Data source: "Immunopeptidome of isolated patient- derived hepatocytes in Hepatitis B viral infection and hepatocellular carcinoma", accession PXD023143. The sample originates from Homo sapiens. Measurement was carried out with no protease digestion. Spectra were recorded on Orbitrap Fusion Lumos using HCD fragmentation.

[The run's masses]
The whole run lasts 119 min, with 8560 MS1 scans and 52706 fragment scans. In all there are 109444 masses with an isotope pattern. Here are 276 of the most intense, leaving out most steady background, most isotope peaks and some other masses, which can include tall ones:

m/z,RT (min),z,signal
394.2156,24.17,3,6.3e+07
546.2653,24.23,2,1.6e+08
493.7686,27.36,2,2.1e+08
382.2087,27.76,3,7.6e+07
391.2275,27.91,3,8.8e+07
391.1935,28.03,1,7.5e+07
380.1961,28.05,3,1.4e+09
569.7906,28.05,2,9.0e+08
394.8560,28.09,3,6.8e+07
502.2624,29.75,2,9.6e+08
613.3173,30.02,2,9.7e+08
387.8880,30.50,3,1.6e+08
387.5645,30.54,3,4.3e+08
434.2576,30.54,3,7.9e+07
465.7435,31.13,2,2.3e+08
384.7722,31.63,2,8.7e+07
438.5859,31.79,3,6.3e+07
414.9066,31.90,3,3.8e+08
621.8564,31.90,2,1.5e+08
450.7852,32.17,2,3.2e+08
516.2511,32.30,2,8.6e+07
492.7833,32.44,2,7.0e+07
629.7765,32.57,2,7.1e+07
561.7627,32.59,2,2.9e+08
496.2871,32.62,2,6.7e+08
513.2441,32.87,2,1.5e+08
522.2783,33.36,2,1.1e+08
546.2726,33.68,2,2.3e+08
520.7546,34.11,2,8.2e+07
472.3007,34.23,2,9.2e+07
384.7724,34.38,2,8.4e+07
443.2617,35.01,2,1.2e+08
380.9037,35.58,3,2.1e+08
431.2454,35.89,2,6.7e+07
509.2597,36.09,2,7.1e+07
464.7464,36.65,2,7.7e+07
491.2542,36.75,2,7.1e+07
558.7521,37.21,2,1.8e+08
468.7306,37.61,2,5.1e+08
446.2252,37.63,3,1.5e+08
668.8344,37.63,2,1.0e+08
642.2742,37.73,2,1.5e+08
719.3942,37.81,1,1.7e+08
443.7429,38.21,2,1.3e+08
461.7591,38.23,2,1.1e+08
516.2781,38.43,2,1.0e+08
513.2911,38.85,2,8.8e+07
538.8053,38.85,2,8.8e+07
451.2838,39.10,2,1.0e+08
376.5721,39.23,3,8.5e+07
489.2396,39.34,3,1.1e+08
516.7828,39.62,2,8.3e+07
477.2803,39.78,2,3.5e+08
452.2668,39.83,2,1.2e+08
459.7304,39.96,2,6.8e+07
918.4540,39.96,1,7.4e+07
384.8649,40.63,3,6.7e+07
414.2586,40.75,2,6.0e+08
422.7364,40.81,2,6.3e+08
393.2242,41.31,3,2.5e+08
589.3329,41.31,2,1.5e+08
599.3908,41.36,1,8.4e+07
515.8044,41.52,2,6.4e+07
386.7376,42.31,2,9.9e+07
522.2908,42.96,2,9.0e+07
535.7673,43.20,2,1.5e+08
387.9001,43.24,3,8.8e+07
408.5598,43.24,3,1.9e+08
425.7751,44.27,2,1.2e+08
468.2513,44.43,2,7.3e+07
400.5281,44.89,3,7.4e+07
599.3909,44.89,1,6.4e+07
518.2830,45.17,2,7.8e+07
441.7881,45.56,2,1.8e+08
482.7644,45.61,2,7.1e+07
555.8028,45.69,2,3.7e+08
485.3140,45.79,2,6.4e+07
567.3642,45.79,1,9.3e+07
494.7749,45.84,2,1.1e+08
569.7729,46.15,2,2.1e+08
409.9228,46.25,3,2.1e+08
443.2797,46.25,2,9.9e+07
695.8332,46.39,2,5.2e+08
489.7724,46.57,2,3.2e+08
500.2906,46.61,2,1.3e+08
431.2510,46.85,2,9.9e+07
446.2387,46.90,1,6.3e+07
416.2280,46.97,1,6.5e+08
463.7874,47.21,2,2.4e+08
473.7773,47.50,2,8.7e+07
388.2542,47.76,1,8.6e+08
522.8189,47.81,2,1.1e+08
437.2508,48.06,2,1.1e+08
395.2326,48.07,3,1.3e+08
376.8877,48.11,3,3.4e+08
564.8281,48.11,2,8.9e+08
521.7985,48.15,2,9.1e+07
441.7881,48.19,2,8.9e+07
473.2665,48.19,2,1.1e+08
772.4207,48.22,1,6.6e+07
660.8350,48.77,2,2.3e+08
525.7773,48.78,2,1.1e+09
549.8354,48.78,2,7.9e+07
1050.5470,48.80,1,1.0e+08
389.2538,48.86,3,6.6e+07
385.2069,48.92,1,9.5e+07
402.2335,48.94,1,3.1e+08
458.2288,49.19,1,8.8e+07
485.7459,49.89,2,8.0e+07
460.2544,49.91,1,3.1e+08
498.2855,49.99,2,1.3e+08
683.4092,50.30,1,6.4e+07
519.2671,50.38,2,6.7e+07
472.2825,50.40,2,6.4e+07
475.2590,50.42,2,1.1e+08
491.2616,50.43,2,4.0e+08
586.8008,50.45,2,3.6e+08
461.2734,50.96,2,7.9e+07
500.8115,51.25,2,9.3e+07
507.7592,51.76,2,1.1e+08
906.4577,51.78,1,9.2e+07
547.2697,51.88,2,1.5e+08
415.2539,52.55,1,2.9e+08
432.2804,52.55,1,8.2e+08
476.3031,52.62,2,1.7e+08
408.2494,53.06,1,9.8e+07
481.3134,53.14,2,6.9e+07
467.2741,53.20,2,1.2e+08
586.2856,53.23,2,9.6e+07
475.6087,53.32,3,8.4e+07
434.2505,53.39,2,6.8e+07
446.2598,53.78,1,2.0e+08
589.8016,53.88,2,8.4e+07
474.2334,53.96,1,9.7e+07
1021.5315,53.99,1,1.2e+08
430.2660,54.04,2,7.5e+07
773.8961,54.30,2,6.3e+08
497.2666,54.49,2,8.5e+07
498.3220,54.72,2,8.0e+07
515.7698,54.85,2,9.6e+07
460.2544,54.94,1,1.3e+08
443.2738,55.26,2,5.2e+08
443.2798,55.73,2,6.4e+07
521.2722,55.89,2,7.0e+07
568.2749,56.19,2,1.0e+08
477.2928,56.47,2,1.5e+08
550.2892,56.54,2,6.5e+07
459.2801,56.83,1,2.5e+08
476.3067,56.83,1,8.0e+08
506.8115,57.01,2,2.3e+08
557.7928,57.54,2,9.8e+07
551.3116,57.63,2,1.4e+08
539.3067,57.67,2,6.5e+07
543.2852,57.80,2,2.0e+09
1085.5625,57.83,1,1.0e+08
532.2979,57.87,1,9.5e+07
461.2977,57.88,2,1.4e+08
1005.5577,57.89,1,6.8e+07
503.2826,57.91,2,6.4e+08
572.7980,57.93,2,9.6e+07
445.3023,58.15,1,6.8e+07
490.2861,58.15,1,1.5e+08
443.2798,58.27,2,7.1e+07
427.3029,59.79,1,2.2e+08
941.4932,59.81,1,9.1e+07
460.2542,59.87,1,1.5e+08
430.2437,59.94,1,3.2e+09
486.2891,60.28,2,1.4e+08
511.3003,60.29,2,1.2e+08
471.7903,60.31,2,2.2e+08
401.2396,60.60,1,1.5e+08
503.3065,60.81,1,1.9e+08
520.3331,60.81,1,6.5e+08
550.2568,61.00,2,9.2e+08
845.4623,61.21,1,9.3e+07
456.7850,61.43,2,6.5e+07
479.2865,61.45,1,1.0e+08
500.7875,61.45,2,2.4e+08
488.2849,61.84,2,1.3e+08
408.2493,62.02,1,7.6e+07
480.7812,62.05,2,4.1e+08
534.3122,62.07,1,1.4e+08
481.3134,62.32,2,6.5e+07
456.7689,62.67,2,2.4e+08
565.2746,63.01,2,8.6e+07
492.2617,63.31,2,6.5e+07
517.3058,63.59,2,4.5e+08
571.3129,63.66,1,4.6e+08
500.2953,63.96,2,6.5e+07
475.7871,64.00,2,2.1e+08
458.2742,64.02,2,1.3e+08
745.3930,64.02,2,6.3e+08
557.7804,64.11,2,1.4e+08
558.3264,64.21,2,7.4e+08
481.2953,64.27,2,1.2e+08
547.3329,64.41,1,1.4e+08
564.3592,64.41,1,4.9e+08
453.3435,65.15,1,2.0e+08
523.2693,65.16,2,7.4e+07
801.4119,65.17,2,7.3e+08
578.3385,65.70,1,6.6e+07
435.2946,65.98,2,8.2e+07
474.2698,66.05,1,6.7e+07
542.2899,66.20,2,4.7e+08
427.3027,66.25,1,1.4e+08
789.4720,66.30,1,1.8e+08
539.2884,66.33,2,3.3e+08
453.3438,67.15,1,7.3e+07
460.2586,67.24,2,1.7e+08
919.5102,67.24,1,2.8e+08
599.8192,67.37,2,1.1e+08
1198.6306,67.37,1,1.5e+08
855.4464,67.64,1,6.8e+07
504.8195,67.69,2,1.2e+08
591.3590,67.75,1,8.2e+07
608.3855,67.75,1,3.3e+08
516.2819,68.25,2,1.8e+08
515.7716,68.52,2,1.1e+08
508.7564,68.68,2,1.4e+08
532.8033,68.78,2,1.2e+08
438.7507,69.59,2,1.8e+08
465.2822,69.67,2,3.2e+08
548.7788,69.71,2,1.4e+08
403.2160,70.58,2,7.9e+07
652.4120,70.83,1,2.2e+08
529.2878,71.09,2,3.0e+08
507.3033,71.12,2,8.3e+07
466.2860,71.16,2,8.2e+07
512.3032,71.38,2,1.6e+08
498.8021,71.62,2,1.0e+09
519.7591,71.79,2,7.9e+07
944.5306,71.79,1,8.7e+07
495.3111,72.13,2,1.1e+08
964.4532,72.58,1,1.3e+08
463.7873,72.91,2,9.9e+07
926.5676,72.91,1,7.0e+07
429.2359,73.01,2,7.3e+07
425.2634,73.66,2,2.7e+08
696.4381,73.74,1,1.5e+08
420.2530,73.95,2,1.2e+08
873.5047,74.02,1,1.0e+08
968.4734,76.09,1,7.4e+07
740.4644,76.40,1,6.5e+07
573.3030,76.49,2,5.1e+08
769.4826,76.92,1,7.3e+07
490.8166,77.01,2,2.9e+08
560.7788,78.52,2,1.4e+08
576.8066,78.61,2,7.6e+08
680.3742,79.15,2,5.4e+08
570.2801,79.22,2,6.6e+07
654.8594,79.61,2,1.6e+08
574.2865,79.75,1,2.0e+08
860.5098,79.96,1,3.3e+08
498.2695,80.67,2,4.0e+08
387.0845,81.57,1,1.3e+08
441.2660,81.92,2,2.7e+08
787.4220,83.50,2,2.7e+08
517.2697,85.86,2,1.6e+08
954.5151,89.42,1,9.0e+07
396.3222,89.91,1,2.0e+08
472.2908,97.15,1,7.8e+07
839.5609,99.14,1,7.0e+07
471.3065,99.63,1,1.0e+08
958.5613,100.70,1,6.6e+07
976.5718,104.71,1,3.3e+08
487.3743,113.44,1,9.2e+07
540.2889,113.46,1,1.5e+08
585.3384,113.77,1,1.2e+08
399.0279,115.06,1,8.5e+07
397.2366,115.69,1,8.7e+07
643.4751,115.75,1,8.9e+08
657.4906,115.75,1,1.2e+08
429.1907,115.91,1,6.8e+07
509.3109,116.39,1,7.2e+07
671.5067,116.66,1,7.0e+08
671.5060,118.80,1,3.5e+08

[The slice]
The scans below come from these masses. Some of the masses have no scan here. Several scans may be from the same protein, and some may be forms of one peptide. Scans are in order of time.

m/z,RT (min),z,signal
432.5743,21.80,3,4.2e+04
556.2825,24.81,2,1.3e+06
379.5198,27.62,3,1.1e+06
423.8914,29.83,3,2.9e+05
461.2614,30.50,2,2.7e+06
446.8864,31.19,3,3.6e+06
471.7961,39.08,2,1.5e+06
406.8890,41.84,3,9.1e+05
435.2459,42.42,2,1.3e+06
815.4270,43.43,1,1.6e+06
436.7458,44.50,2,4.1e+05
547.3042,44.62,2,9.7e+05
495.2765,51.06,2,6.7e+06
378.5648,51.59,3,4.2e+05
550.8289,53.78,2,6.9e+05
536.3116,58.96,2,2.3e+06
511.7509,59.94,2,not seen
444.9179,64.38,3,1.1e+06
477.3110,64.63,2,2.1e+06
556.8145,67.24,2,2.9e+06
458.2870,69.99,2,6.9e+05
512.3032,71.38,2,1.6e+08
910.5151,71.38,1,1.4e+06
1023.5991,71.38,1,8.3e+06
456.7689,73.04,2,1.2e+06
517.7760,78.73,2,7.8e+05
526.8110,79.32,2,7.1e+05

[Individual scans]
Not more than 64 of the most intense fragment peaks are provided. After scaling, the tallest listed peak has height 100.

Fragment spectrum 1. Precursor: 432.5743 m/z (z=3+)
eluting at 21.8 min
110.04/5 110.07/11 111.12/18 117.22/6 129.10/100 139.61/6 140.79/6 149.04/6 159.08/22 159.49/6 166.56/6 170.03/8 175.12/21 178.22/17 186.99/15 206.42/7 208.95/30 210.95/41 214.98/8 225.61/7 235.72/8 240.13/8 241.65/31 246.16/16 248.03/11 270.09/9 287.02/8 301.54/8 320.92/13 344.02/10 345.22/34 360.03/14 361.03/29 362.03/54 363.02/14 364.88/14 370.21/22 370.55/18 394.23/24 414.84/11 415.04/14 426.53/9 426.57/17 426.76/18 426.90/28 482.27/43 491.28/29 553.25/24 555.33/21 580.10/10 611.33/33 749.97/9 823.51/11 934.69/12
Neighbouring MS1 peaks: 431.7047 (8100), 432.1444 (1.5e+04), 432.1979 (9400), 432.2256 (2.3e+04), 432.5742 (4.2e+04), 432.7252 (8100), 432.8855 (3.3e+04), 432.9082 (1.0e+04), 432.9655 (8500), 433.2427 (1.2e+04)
Fragment annotation:
175.12	y1
246.16	y2
345.22	y3
241.65	y4++
611.33	y5
370.21	y6++
426.76	y7++
491.28	y8++
555.33	y9++
370.55	y9+++
394.23	y10+++
159.08	a2
426.57	p-H2O+++
426.90	p-NH3+++
110.07	imm. H
Rank 1: DAKELKEHVAR
Posterior probability: 99%
Other candidates: none found
From: Protein Shroom1 (SHROOM1, Q2M3G4)

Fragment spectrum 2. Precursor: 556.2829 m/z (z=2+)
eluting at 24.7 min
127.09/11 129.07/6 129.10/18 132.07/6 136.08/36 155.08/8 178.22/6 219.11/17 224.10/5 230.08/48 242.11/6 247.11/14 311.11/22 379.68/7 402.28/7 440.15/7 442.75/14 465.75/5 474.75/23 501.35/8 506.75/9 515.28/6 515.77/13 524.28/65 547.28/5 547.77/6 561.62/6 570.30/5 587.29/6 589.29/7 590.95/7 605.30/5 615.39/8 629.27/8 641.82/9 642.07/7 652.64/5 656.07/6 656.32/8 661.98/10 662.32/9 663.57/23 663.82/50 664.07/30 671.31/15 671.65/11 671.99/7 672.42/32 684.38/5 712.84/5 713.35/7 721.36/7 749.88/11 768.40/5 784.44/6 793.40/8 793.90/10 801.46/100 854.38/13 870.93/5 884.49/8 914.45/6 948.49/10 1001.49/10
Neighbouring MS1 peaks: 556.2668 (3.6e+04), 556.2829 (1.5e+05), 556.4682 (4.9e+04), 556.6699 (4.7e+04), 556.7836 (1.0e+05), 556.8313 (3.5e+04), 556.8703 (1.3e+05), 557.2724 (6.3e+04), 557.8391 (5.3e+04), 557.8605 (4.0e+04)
Fragment annotation:
402.28	y3
501.35	y4
615.39	y5
672.42	y6
801.46	y7
948.49	y8
474.75	y8++
311.11	b2
440.15	b3
884.49	y8-CH4SO
442.75	y8-CH4SO++
465.75	y8-H2O++
247.11	b2-CH4SO
524.28	p-CH4SO++
547.28	p-H2O++
547.77	p-NH3++
136.08	imm. Y
Rank 1: YM[+15.9949]EGNVRKV
Posterior probability: 99%
Other candidates: none found
From: Aminopeptidase N (ANPEP, P15144)

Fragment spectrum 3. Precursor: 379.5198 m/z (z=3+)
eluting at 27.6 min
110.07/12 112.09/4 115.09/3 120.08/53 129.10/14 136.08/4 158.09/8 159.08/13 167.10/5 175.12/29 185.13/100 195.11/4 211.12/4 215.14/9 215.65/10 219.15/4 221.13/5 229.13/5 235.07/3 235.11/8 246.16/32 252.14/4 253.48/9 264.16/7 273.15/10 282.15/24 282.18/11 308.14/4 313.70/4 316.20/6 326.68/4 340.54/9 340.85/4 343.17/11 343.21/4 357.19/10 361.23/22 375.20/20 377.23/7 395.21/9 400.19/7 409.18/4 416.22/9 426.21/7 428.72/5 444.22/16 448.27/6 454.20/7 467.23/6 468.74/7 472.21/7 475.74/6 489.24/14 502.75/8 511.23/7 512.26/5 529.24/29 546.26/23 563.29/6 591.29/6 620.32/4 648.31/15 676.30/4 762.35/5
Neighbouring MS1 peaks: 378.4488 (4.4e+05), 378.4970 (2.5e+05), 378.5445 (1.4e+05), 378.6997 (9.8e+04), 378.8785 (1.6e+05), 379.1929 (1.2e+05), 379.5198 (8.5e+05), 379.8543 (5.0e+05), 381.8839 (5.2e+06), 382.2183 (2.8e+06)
Fragment annotation:
175.12	y1
246.16	y2
375.20	y3
489.24	y4
546.26	y5
475.74	y8++
343.17	b3
444.22	b4
591.29	b5
648.31	b6
762.35	b7
158.09	y1-NH3
229.13	y2-NH3
357.19	y3-H2O
472.21	y4-NH3
529.24	y5-NH3
676.30	y6-NH3
467.23	y8-NH3++
502.75	y9-NH3++
426.21	b4-H2O
159.08	a2
416.22	a4
563.29	a5
620.32	a6
112.09	imm. R-NH3
120.08	imm. F
Rank 1: DARTFGNEAR
Posterior probability: 99%
Other candidates: none found
From: Inactive histone-lysine N-methyltransferase 2E (KMT2E, Q8IZD2)

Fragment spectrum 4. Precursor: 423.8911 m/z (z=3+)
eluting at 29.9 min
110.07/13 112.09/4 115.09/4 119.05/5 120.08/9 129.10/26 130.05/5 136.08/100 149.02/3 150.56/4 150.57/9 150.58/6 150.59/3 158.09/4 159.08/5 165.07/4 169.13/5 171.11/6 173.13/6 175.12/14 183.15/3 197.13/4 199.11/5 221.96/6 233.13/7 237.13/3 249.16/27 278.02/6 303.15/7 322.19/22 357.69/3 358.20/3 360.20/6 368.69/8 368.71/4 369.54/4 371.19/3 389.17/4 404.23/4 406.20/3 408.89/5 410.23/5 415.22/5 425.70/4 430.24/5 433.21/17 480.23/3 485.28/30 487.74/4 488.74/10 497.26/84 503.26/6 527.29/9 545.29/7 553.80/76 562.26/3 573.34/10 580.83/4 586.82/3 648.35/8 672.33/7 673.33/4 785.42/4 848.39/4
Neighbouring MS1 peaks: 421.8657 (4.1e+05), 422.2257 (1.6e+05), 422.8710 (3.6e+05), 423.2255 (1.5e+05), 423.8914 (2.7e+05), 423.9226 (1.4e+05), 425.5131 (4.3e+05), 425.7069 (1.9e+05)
Fragment annotation:
175.12	y1
322.19	y2
368.69	y5++
433.21	y6++
497.26	y7++
553.80	y8++
369.54	y8+++
158.09	y1-NH3
562.26	y4-H2O
848.39	y6-NH3
488.74	y7-NH3++
545.29	y8-NH3++
249.16	a2
112.09	imm. R-NH3
120.08	imm. F
136.08	imm. Y
Rank 1: YLKEREEFR
Posterior probability: 99%
Other candidates: none found
From: COX assembly mitochondrial protein homolog (CMC1, Q7Z7K0)

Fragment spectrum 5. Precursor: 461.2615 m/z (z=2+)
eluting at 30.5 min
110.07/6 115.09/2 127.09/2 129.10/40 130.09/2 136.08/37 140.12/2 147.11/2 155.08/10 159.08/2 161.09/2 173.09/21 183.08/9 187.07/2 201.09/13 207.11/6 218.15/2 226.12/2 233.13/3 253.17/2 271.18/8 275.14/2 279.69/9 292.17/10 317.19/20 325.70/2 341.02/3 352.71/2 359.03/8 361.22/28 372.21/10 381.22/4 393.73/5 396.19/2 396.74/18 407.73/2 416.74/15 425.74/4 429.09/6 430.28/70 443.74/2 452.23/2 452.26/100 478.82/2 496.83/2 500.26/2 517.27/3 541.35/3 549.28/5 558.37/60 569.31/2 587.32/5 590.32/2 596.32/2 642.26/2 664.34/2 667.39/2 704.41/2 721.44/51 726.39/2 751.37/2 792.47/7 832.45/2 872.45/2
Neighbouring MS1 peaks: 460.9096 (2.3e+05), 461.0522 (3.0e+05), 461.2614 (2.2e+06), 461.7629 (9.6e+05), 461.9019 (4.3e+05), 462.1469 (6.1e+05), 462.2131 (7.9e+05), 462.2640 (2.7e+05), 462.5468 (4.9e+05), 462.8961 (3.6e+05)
Fragment annotation:
161.09	y2
317.19	y3
430.28	y4
558.37	y5
279.69	y5++
721.44	y6
361.22	y6++
792.47	y7
396.74	y7++
201.09	b2
381.22	b6++
416.74	b7++
541.35	y5-NH3
271.18	y5-NH3++
704.41	y6-NH3
352.71	y6-NH3++
183.08	b2-H2O
587.32	b5-H2O
372.21	b6-H2O++
407.73	b7-H2O++
173.09	a2
452.26	p-H2O++
292.17	YK internal
136.08	imm. Y
Rank 1: EAYKLRAA
Posterior probability: 99%
Other candidates: none found
From: Peroxisomal acyl-coenzyme A oxidase 1 (ACOX1, Q15067)

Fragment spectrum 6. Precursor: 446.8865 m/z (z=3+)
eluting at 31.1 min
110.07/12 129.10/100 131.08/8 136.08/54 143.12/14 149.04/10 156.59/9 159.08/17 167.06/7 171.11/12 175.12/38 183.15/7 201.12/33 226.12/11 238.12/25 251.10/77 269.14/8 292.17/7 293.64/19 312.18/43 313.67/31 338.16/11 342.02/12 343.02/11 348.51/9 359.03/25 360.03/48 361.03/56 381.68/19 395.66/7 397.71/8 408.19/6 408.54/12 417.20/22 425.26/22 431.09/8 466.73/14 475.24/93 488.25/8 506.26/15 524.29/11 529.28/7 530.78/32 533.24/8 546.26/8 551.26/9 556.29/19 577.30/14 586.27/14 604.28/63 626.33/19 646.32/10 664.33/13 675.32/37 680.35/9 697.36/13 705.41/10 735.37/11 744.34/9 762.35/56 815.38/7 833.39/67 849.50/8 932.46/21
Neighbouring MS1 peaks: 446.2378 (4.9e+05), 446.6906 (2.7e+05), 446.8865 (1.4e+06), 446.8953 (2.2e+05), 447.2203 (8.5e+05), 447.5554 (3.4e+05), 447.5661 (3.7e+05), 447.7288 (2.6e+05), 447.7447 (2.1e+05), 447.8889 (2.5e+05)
Fragment annotation:
175.12	y1
312.18	y2
156.59	y2++
475.24	y3
238.12	y3++
604.28	y4
675.32	y5
338.16	y5++
762.35	y6
381.68	y6++
833.39	y7
417.20	y7++
932.46	y8
466.73	y8++
530.78	y9++
408.54	y10+++
506.26	b4
577.30	b5
664.33	b6
735.37	b7
586.27	y4-H2O
293.64	y4-H2O++
744.34	y6-H2O
815.38	y7-H2O
408.19	y7-H2O++
488.25	b4-H2O
646.32	b6-H2O
251.10	a2
131.08	AS-CO internal
143.12	VA-CO internal
159.08	AS internal
171.11	VA internal
292.17	YK internal
110.07	imm. H
136.08	imm. Y
Rank 1: DYKVASAEYHR
Posterior probability: 99%
Other candidates: none found
From: Mortality factor 4-like protein 2 (MORF4L2, Q15014)

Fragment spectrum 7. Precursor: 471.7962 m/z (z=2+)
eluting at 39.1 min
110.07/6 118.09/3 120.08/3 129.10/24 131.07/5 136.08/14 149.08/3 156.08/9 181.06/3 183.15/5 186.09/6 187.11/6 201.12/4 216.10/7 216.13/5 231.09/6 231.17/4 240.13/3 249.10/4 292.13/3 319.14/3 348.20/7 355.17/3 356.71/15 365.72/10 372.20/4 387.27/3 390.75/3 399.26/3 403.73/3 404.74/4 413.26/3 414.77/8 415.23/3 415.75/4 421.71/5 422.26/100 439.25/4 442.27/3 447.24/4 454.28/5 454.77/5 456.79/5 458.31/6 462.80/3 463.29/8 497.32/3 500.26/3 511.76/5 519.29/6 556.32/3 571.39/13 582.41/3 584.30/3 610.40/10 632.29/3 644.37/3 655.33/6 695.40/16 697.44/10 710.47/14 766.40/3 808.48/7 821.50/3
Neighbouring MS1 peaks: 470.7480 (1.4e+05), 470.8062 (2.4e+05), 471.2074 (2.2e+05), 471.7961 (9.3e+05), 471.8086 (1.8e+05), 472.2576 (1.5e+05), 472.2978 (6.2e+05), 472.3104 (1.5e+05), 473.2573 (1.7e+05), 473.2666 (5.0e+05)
Fragment annotation:
118.09	y1
231.17	y2
387.27	y3
458.31	y4
571.39	y5
216.10	b2
372.20	b3
556.32	b5
356.71	b6++
413.26	b7++
710.47	y6-NH3
355.17	b3-NH3
695.40	b6-NH3
348.20	b6-NH3++
808.48	b7-NH3
404.74	b7-NH3++
463.29	p-NH3++
Rank 1: SQRLARLV
Posterior probability: 99%
Other candidates: none found
From: Indoleamine 2,3-dioxygenase 1 (IDO1, P14902)

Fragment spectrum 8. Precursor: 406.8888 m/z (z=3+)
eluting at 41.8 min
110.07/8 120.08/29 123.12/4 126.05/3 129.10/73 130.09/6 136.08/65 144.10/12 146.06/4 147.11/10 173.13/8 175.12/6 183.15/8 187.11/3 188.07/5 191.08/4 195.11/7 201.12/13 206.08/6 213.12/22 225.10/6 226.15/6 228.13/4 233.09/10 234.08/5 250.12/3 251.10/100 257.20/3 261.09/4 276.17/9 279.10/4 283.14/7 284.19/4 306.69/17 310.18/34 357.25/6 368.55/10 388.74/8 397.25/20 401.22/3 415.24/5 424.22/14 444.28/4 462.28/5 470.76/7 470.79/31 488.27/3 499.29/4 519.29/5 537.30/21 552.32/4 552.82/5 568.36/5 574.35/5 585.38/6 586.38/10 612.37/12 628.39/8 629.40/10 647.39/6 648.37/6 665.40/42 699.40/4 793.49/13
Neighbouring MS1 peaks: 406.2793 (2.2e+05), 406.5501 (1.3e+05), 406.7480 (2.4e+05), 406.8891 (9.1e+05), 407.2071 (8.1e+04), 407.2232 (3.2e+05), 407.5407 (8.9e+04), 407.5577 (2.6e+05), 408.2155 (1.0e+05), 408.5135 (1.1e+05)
Fragment annotation:
147.11	y1
310.18	y2
424.22	y3
537.30	y4
665.40	y5
793.49	y6
397.25	y6++
470.79	y7++
552.32	y8++
368.55	y8+++
279.10	b2
129.10	y1-H2O
130.09	y1-NH3
519.29	y4-H2O
648.37	y5-NH3
388.74	y6-NH3++
462.28	y7-NH3++
261.09	b2-H2O
251.10	a2
401.22	p-NH3+++
228.13	LN internal
257.20	KK internal
276.17	FK internal
120.08	imm. F
136.08	imm. Y
552.82	y8++ 13C
Rank 1: DYFKKLNYK
Posterior probability: 99%
Other candidates: none found
From: Lymphocyte cytosolic protein 2 (LCP2, Q13094)

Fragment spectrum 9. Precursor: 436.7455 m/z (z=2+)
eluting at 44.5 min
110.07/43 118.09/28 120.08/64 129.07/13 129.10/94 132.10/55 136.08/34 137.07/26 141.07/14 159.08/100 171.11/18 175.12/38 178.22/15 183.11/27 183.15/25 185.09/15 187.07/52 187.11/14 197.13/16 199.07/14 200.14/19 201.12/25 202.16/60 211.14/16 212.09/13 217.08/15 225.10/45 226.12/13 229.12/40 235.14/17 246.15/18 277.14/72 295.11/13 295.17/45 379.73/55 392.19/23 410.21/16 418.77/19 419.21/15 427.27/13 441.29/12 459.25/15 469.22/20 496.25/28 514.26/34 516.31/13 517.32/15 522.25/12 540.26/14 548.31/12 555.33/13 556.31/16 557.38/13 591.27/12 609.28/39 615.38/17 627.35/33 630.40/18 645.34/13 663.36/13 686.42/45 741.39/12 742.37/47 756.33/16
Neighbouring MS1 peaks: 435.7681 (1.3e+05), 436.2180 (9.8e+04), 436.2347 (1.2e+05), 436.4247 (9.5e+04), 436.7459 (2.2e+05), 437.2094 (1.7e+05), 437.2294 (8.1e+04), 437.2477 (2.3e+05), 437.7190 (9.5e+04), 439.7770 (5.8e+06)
Fragment annotation:
132.10	y1
246.15	y2
615.38	y5
686.42	y6
187.07	b2
514.26	b5
627.35	b6
741.39	b7
229.12	y2-NH3
185.09	b4-NH3++
496.25	b5-H2O
159.08	a2
Rank 1: DAAKQINI
Posterior probability: 85%
Other candidates: none found
From: Regulator of G-protein signaling 1 (RGS1, Q08116)

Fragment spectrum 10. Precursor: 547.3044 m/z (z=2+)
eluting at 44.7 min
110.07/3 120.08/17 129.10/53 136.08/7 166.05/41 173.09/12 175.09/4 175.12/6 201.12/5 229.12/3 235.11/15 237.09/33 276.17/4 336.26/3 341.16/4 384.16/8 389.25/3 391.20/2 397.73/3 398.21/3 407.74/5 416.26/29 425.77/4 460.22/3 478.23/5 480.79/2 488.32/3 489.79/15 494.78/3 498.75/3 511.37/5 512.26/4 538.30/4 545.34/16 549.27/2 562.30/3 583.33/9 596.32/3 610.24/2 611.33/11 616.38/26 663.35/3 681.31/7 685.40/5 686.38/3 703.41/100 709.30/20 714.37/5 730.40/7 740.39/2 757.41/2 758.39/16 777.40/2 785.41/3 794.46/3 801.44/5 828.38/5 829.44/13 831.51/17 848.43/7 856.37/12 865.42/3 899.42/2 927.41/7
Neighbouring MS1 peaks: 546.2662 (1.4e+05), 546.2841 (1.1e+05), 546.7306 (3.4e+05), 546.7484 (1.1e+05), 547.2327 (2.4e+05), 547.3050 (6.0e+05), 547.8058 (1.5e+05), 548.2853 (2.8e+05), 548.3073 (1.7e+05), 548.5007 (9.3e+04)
Fragment annotation:
175.12	y1
389.25	y3
488.32	y4
545.34	y5
616.38	y6
703.41	y7
831.51	y8
416.26	y8++
489.79	y9++
391.20	b3
478.23	b4
549.27	b5
685.40	y7-H2O
686.38	y7-NH3
407.74	y8-NH3++
480.79	y9-H2O++
460.22	b4-H2O
235.11	a2
538.30	p-H2O++
201.12	VT internal
276.17	FK internal
120.08	imm. F
Rank 1: DFKSAGVTLR
Posterior probability: 99%
Other candidates: none found
From: DNA methyltransferase 1-associated protein 1 (DMAP1, Q9NPF5)

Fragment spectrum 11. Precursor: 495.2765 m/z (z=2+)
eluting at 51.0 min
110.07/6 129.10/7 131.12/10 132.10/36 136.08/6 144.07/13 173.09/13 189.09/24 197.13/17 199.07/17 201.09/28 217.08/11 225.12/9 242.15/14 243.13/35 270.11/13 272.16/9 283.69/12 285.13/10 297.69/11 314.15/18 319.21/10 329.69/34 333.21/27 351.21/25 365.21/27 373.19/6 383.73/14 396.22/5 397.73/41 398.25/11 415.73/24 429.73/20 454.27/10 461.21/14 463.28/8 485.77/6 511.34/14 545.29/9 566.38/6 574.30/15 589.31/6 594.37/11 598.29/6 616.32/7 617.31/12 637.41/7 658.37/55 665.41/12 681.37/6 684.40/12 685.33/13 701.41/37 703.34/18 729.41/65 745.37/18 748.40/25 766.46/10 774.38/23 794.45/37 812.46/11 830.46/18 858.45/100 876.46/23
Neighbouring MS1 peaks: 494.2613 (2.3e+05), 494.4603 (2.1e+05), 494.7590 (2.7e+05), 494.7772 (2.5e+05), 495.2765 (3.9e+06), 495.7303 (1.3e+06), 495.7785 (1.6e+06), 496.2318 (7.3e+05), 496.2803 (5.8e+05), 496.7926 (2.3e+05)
Fragment annotation:
132.10	y1
748.40	y6
876.46	y7
242.15	b2
398.25	b3
511.34	b4
658.37	b5
329.69	b5++
729.41	b6
365.21	b6++
858.45	b7
429.73	b7++
243.13	y2-H2O
684.40	y6-CH4SO
812.46	y7-CH4SO
225.12	b2-NH3
594.37	b5-CH4SO
665.41	b6-CH4SO
794.45	b7-CH4SO
701.41	a6
830.46	a7
463.28	p-CH4SO++
173.09	AE-CO internal
201.09	AE internal
545.29	QRLM[+15.9949] internal
Rank 1: LQRLM[+15.9949]AEI
Posterior probability: 99%
Other candidates: none found
From: THO complex subunit 5 (THOC5, Q13769)
Further peaks fit a co-eluting peptide: DTAEIFHSA (2+), giving b2 217.08, y3 314.15, y4 461.21, y5 574.30, y6 703.34, y7 774.38

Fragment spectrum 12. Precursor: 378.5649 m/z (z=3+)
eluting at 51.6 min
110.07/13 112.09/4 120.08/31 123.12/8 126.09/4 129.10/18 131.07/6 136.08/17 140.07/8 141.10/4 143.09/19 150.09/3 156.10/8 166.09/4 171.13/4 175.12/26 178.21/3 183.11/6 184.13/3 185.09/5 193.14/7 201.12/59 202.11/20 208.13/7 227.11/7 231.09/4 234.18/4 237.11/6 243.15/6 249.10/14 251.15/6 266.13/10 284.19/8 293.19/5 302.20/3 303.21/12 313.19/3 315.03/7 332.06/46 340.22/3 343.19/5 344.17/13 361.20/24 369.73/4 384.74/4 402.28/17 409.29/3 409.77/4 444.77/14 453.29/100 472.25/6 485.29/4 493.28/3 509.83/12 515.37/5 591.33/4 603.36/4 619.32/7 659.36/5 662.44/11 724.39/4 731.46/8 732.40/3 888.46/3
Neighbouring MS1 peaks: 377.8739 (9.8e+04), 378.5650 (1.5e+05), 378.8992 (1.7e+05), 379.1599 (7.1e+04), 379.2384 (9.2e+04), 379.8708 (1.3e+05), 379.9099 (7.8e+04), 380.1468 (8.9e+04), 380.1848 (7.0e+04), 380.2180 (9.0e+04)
Fragment annotation:
175.12	y1
303.21	y2
402.28	y3
515.37	y4
662.44	y5
409.77	y6++
453.29	y7++
509.83	y8++
340.22	y8+++
472.25	b4
619.32	b5
732.40	b6
444.77	y7-NH3++
201.12	a2
591.33	a5
112.09	imm. R-NH3
120.08	imm. F
Rank 1: DLSRFLVKR
Posterior probability: 99%
Other candidates: none found
From: DNA-directed RNA polymerase, mitochondrial (POLRMT, O00411)

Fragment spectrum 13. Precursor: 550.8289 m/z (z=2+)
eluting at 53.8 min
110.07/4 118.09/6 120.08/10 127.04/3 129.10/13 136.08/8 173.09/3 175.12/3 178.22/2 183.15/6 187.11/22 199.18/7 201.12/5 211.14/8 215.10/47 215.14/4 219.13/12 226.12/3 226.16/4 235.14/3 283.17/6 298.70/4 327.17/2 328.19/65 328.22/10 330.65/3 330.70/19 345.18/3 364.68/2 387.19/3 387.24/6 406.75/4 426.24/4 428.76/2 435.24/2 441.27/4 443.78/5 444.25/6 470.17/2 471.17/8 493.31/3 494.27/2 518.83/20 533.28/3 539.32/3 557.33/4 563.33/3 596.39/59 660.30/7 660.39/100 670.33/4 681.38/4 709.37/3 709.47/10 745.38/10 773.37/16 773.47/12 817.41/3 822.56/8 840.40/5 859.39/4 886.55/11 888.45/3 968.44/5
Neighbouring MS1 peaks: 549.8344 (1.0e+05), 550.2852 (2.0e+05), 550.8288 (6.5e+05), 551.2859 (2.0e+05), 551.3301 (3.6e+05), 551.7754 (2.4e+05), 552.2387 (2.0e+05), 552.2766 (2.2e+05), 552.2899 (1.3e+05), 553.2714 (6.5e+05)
Fragment annotation:
175.12	y1
435.24	y3
563.33	y4
660.39	y5
330.70	y5++
773.47	y6
387.24	y6++
886.55	y7
443.78	y7++
493.31	y8++
215.10	b2
328.19	b3
441.27	b4
596.39	y5-CH4SO
298.70	y5-CH4SO++
709.47	y6-CH4SO
822.56	y7-CH4SO
187.11	a2
518.83	p-CH4SO++
183.15	IP-CO internal
211.14	IP internal
226.16	PK internal
Rank 1: DVLIPKIM[+15.9949]R
Posterior probability: 99%
Other candidates: none found
From: COX assembly mitochondrial protein homolog (CMC1, Q7Z7K0)

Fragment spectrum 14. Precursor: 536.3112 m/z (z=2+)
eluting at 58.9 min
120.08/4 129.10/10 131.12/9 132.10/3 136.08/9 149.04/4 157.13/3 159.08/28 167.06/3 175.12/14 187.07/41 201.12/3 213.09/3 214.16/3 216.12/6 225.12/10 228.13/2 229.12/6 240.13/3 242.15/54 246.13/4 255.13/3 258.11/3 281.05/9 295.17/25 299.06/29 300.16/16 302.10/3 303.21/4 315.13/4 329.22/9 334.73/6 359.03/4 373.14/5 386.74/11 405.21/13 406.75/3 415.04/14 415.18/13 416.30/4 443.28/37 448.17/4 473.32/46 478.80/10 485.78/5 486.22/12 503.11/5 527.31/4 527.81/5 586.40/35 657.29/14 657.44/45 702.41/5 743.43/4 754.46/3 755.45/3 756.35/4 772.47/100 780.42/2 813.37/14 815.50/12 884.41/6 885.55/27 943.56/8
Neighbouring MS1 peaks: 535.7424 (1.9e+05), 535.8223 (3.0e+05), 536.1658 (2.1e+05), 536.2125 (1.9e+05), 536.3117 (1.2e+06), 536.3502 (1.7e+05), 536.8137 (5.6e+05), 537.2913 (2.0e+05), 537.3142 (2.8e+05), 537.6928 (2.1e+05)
Fragment annotation:
175.12	y1
303.21	y2
416.30	y3
473.32	y4
586.40	y5
657.44	y6
329.22	y6++
772.47	y7
386.74	y7++
885.55	y8
443.28	y8++
478.80	y9++
187.07	b2
300.16	b3
415.18	b4
486.22	b5
754.46	y7-H2O
755.45	y7-NH3
159.08	a2
527.31	p-H2O++
201.12	LD-CO internal
229.12	LD internal
242.15	ALG internal
527.81	p-H2O++ 13C
Rank 1: DALDALGLKR
Posterior probability: 99%
Other candidates: none found
From: DNA-directed RNA polymerases I, II, and III subunit RPABC5 (POLR2L, P62875)

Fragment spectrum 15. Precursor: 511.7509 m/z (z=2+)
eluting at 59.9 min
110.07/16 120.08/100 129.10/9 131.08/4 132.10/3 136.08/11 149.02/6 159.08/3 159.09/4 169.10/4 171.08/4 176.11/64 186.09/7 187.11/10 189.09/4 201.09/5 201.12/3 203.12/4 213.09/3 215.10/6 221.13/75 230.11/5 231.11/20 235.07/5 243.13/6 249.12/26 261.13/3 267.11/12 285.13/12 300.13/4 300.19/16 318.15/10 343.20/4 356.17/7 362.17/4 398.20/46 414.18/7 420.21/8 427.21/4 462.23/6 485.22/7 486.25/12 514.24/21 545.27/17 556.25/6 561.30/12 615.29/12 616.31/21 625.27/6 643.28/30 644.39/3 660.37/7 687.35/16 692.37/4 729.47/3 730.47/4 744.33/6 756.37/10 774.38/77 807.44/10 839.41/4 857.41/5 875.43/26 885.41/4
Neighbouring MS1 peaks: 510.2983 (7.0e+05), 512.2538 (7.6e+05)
Fragment annotation:
132.10	y1
398.20	y3
545.27	y4
616.31	y5
687.35	y6
774.38	y7
875.43	y8
249.12	b2
243.13	y2-H2O
756.37	y7-H2O
857.41	y8-H2O
231.11	b2-H2O
318.15	b3-H2O
221.13	a2
131.08	SA-CO internal
159.08	SA internal
171.08	TS-H2O internal
189.09	TS internal
230.11	SAA internal
267.11	HE internal
285.13	FH internal
356.17	AFH internal
414.18	FHE internal
427.21	AAFH internal
485.22	AFHE internal
110.07	imm. H
120.08	imm. F
Rank 1: FTSAAFHEL
Posterior probability: 99%
Other candidates: none found
From: ATP-dependent DNA helicase DDX31 (DDX31, Q9H8H2)

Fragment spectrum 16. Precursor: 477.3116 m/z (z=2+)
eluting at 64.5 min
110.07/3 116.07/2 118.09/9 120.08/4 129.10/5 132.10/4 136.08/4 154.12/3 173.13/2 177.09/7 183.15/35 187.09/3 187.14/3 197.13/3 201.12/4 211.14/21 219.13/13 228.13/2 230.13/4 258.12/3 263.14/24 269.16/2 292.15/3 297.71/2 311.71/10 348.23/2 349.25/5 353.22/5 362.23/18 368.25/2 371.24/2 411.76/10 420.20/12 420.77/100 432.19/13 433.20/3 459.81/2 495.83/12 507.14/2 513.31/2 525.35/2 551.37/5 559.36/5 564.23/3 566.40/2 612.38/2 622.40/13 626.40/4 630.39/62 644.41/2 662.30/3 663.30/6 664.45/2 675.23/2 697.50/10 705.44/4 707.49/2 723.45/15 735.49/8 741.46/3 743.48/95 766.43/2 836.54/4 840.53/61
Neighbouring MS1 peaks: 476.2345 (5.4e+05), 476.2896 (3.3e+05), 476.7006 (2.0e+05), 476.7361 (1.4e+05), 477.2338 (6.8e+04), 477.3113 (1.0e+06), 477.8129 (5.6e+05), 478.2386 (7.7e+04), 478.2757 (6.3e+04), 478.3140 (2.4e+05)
Fragment annotation:
118.09	y1
219.13	y2
559.36	y5
630.39	y6
743.48	y7
840.53	y8
420.77	y8++
211.14	b2
551.37	b5
664.45	b6
735.49	b7
368.25	b7++
836.54	b8
201.12	y2-H2O
612.38	y6-H2O
411.76	y8-H2O++
183.15	a2
707.49	a7
622.40	PLARIA internal
Rank 1: LPLARIATV
Posterior probability: 99%
Other candidates: none found
From: Interferon alpha-inducible protein 27, mitochondrial (IFI27, P40305)

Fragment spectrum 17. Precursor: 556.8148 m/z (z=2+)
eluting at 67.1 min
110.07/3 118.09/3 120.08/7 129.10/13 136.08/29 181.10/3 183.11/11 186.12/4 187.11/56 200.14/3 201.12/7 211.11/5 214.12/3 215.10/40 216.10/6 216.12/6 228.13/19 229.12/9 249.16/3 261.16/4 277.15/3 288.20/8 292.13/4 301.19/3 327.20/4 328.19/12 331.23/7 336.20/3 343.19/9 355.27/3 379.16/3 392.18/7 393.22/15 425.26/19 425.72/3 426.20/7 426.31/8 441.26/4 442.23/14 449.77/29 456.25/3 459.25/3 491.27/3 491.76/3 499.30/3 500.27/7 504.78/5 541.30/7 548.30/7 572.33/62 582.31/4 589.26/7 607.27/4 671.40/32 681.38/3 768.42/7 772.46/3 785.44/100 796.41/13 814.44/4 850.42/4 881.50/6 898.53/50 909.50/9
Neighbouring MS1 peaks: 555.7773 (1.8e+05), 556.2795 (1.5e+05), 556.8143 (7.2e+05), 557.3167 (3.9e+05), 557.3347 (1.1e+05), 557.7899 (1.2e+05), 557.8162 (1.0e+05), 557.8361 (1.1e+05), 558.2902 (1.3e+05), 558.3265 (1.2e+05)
Fragment annotation:
288.20	y2
425.26	y3
572.33	y4
671.40	y5
336.20	y5++
785.44	y6
393.22	y6++
898.53	y7
449.77	y7++
499.30	y8++
215.10	b2
328.19	b3
442.23	b4
541.30	b5
491.27	b8++
768.42	y6-NH3
881.50	y7-NH3
441.26	y7-NH3++
187.11	a2
548.30	p-NH3++
186.12	NV-CO internal
200.14	IN-CO internal
214.12	NV internal
228.13	IN internal
327.20	VIN internal
110.07	imm. H
120.08	imm. F
491.76	b8++ 13C
Rank 1: DVINVFHRL
Posterior probability: 99%
Other candidates: none found
From: Cyclin-L2 (CCNL2, Q96S94)

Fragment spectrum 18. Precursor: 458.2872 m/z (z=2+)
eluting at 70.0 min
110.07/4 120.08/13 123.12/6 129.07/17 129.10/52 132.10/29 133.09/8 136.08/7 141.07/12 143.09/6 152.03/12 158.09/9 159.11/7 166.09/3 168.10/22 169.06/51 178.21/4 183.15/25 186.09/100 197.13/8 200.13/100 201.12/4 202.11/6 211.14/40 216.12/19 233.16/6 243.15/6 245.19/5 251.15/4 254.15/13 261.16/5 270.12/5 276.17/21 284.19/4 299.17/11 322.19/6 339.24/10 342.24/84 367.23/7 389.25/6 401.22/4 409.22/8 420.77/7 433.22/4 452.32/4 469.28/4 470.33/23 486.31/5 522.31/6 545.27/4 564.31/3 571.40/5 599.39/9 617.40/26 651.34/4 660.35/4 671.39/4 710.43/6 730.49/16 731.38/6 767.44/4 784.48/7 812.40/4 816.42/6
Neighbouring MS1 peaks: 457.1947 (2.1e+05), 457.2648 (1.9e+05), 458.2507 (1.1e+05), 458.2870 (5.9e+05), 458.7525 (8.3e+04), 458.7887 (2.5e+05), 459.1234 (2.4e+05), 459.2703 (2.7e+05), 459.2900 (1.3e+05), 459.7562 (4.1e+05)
Fragment annotation:
132.10	y1
245.19	y2
342.24	y3
470.33	y4
617.40	y5
730.49	y6
186.09	b2
299.17	b3
671.39	b6
784.48	b7
452.32	y4-H2O
169.06	b2-NH3
767.44	b7-NH3
158.09	a2
183.15	PI-CO internal
211.14	PI internal
233.16	IF-CO internal
261.16	IF internal
276.17	FK internal
339.24	KPI internal
389.25	IFK internal
486.31	IFKP internal
120.08	imm. F
Rank 1: GQIFKPII
Posterior probability: 99%
Other candidates: none found
From: Histone deacetylase 2 (HDAC2, Q92769)

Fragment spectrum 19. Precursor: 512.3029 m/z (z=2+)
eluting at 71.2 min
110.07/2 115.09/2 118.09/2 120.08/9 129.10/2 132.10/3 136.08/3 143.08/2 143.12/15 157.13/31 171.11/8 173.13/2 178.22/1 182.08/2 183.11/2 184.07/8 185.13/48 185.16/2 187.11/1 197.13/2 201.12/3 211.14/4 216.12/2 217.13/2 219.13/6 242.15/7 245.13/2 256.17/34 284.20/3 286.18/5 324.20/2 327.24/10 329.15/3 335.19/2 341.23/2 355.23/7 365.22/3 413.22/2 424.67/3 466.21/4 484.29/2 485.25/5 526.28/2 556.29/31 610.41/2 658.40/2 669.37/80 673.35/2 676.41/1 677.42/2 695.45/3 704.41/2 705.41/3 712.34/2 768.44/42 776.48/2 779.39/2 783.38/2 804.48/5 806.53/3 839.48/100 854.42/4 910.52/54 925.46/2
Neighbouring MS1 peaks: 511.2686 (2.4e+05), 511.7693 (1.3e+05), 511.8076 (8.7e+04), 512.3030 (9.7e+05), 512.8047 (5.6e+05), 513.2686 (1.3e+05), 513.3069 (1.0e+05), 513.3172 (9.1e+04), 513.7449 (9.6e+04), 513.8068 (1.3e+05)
Fragment annotation:
182.08	y1
329.15	y2
485.25	y3
556.29	y4
669.37	y5
335.19	y5++
768.44	y6
839.48	y7
910.52	y8
185.13	b2
256.17	b3
355.23	b4
695.45	b7
157.13	a2
327.24	a4
115.09	AA-CO internal
143.08	AA internal
143.12	AV-CO internal
171.11	AV internal
242.15	AAV internal
284.20	AVI internal
341.23	IAR internal
120.08	imm. F
136.08	imm. Y
Rank 1: IAAVIARFY
Posterior probability: 99%
Other candidates: none found
From: Interferon alpha-inducible protein 27, mitochondrial (IFI27, P40305)

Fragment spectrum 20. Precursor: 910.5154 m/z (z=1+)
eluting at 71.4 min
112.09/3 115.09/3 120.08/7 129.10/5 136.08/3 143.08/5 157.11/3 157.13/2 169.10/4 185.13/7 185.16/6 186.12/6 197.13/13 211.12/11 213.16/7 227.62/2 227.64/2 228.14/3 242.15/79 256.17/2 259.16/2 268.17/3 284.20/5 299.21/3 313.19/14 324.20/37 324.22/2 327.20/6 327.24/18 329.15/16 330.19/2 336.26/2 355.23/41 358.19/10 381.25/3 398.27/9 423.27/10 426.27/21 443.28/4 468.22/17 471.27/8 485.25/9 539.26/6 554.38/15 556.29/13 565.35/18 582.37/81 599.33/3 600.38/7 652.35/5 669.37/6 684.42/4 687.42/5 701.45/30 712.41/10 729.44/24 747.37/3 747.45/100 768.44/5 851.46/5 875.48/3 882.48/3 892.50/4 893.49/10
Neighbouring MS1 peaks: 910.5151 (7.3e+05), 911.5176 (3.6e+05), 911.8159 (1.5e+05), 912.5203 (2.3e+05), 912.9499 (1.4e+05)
Compared with scan 19, the neutral mass is about 113.08 Da lighter. Shared peaks include that scan's y2, y3, y4, y5 and y6. Shifted by that mass: that scan's b3 to 143.08 (b2 here), b4 to 242.15 (b3 here), b7 to 582.37 (b6 here).
Fragment annotation:
329.15	y2
485.25	y3
556.29	y4
669.37	y5
768.44	y6
143.08	b2
242.15	b3
355.23	b4
426.27	b5
582.37	b6
729.44	b7
539.26	y4-NH3
652.35	y5-NH3
565.35	b6-NH3
712.41	b7-NH3
115.09	a2
327.24	a4
398.27	a5
554.38	a6
701.45	a7
892.50	p-H2O
893.49	p-NH3
157.13	IA-CO internal
185.13	IA internal
185.16	VI-CO internal
213.16	VI internal
228.14	AR internal
284.20	AVI internal
112.09	imm. R-NH3
120.08	imm. F
136.08	imm. Y
Rank 1: AAVIARFY
Posterior probability: 99%
Other candidates: none found
From: Interferon alpha-inducible protein 27, mitochondrial (IFI27, P40305)

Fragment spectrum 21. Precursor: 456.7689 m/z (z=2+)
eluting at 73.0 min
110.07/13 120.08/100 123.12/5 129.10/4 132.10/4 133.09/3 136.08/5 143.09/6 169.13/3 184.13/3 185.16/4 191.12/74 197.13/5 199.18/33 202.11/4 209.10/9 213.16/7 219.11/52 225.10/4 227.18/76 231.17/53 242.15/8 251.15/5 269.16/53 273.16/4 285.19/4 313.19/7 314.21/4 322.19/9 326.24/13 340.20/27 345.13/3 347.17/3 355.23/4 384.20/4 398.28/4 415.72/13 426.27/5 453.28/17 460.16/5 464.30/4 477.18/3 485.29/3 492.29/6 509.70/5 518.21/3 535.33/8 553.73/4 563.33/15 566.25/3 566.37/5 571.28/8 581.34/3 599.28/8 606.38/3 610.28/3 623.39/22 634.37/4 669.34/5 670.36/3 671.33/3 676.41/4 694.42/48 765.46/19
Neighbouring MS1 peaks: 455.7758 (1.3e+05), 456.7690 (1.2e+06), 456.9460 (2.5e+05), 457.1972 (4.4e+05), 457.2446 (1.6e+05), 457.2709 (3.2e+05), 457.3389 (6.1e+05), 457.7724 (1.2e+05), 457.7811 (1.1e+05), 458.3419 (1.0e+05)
Fragment annotation:
132.10	y1
269.16	y2
340.20	y3
453.28	y4
566.37	y5
623.39	y6
694.42	y7
765.46	y8
219.11	b2
347.17	b4
251.15	y2-H2O
322.19	y3-H2O
191.12	a2
199.18	II-CO internal
209.10	AH internal
227.18	II internal
242.15	AGI internal
313.19	AAGI internal
355.23	AGII internal
110.07	imm. H
120.08	imm. F
Rank 1: FAAGIIAHL
Posterior probability: 99%
Other candidates: none found
From: Protein zyg-11 homolog B (ZYG11B, Q9C0D3) (or a close relative)

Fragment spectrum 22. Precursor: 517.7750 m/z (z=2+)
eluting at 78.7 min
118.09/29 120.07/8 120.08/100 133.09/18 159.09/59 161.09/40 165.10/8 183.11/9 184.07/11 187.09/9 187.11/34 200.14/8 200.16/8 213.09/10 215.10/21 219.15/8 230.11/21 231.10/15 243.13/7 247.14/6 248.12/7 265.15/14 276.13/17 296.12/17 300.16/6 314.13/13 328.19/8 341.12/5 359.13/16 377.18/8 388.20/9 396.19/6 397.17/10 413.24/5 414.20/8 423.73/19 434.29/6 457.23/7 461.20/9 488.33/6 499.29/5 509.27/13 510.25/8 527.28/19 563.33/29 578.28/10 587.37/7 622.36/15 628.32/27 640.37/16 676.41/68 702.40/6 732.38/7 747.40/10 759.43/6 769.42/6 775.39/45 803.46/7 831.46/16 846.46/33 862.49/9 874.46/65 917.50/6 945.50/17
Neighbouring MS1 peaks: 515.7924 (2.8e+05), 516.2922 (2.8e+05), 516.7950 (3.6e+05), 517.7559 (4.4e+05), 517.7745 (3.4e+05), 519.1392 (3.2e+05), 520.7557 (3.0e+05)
Fragment annotation:
161.09	y2
563.33	y5
676.41	y6
862.49	y7
359.13	b3
628.32	b5
775.39	b6
388.20	b6++
874.46	b7
945.50	b8
341.12	b3-H2O
747.40	a6
846.46	a7
917.50	a8
219.15	FV-CO internal
247.14	FV internal
120.08	imm. F
159.09	imm. W
Rank 1: DGWIRFVAA
Posterior probability: 99%
Other candidates: none found
From: Putative ATP-dependent RNA helicase DHX57 (DHX57, Q6P158)

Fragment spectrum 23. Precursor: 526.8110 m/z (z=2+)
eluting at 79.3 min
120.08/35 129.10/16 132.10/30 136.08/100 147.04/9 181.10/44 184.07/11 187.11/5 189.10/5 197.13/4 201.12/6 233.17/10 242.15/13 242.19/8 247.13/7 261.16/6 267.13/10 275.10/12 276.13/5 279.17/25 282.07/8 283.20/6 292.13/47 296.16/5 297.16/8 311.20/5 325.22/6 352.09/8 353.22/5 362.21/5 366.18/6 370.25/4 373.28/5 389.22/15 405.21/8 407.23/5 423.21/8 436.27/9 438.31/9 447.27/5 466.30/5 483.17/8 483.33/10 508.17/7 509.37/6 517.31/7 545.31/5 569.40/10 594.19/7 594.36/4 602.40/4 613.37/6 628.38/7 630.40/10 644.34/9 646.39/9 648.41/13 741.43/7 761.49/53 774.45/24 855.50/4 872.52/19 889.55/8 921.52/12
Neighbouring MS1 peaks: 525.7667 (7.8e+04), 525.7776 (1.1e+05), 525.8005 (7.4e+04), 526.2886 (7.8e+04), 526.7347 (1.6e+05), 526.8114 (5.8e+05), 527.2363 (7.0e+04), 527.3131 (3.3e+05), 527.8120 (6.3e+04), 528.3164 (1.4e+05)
Fragment annotation:
132.10	y1
279.17	y2
407.23	y3
242.19	b2
370.25	b3
646.39	b5
774.45	b6
921.52	b7
261.16	y2-H2O
389.22	y3-H2O
353.22	b3-NH3
628.38	b5-H2O
405.21	IQY internal
120.08	imm. F
136.08	imm. Y
Rank 1: KIQYLQFL
Posterior probability: 95%
Other candidates: none found
From: Histone-lysine N-methyltransferase, H3 lysine-79 specific (DOT1L, Q8TEK3)

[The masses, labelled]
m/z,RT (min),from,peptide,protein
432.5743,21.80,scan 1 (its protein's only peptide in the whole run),DAKELKEHVAR,SHROOM1 (rests on one peptide)
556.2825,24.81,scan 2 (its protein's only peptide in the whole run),YM[+15.9949]EGNVRKV,ANPEP (rests on one peptide)
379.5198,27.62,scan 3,DARTFGNEAR,KMT2E
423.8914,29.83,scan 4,YLKEREEFR,CMC1
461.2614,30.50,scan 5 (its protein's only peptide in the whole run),EAYKLRAA,ACOX1 (rests on one peptide)
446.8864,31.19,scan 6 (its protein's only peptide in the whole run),DYKVASAEYHR,MORF4L2 (rests on one peptide)
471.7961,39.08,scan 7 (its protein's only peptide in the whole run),SQRLARLV,IDO1 (rests on one peptide)
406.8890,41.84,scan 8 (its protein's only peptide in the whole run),DYFKKLNYK,LCP2 (rests on one peptide)
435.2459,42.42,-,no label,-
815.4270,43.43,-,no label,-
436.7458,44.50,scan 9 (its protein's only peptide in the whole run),DAAKQINI,RGS1 (rests on one peptide)
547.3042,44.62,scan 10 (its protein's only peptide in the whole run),DFKSAGVTLR,DMAP1 (rests on one peptide)
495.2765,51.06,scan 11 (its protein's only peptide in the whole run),LQRLM[+15.9949]AEI,THOC5 (rests on one peptide)
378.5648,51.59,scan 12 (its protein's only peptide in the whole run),DLSRFLVKR,POLRMT (rests on one peptide)
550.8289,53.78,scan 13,DVLIPKIM[+15.9949]R,CMC1
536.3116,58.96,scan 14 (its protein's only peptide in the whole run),DALDALGLKR,POLR2L (rests on one peptide)
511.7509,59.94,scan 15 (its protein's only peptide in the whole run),FTSAAFHEL,DDX31 (rests on one peptide)
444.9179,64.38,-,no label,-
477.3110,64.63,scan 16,LPLARIATV,IFI27
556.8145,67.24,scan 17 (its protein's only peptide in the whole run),DVINVFHRL,CCNL2 (rests on one peptide)
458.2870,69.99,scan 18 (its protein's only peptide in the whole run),GQIFKPII,HDAC2 (rests on one peptide)
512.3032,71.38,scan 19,IAAVIARFY,IFI27
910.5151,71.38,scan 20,AAVIARFY,IFI27
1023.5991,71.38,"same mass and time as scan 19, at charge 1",IAAVIARFY,IFI27
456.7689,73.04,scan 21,FAAGIIAHL,ZYG11B (or a close relative)
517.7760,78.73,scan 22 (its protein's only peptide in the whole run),DGWIRFVAA,DHX57 (rests on one peptide)
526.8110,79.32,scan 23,KIQYLQFL,DOT1L

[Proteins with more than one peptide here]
- Scans 4 and 13: 2 peptides of COX assembly mitochondrial protein homolog (CMC1, Q7Z7K0). These scans cover residues 16-24 and 81-89 of its 106 residues.
- Scans 16, 19 and 20: 3 peptides of Interferon alpha-inducible protein 27, mitochondrial (IFI27, P40305). These scans cover residues 28-36 and 114-122 of its 122 residues.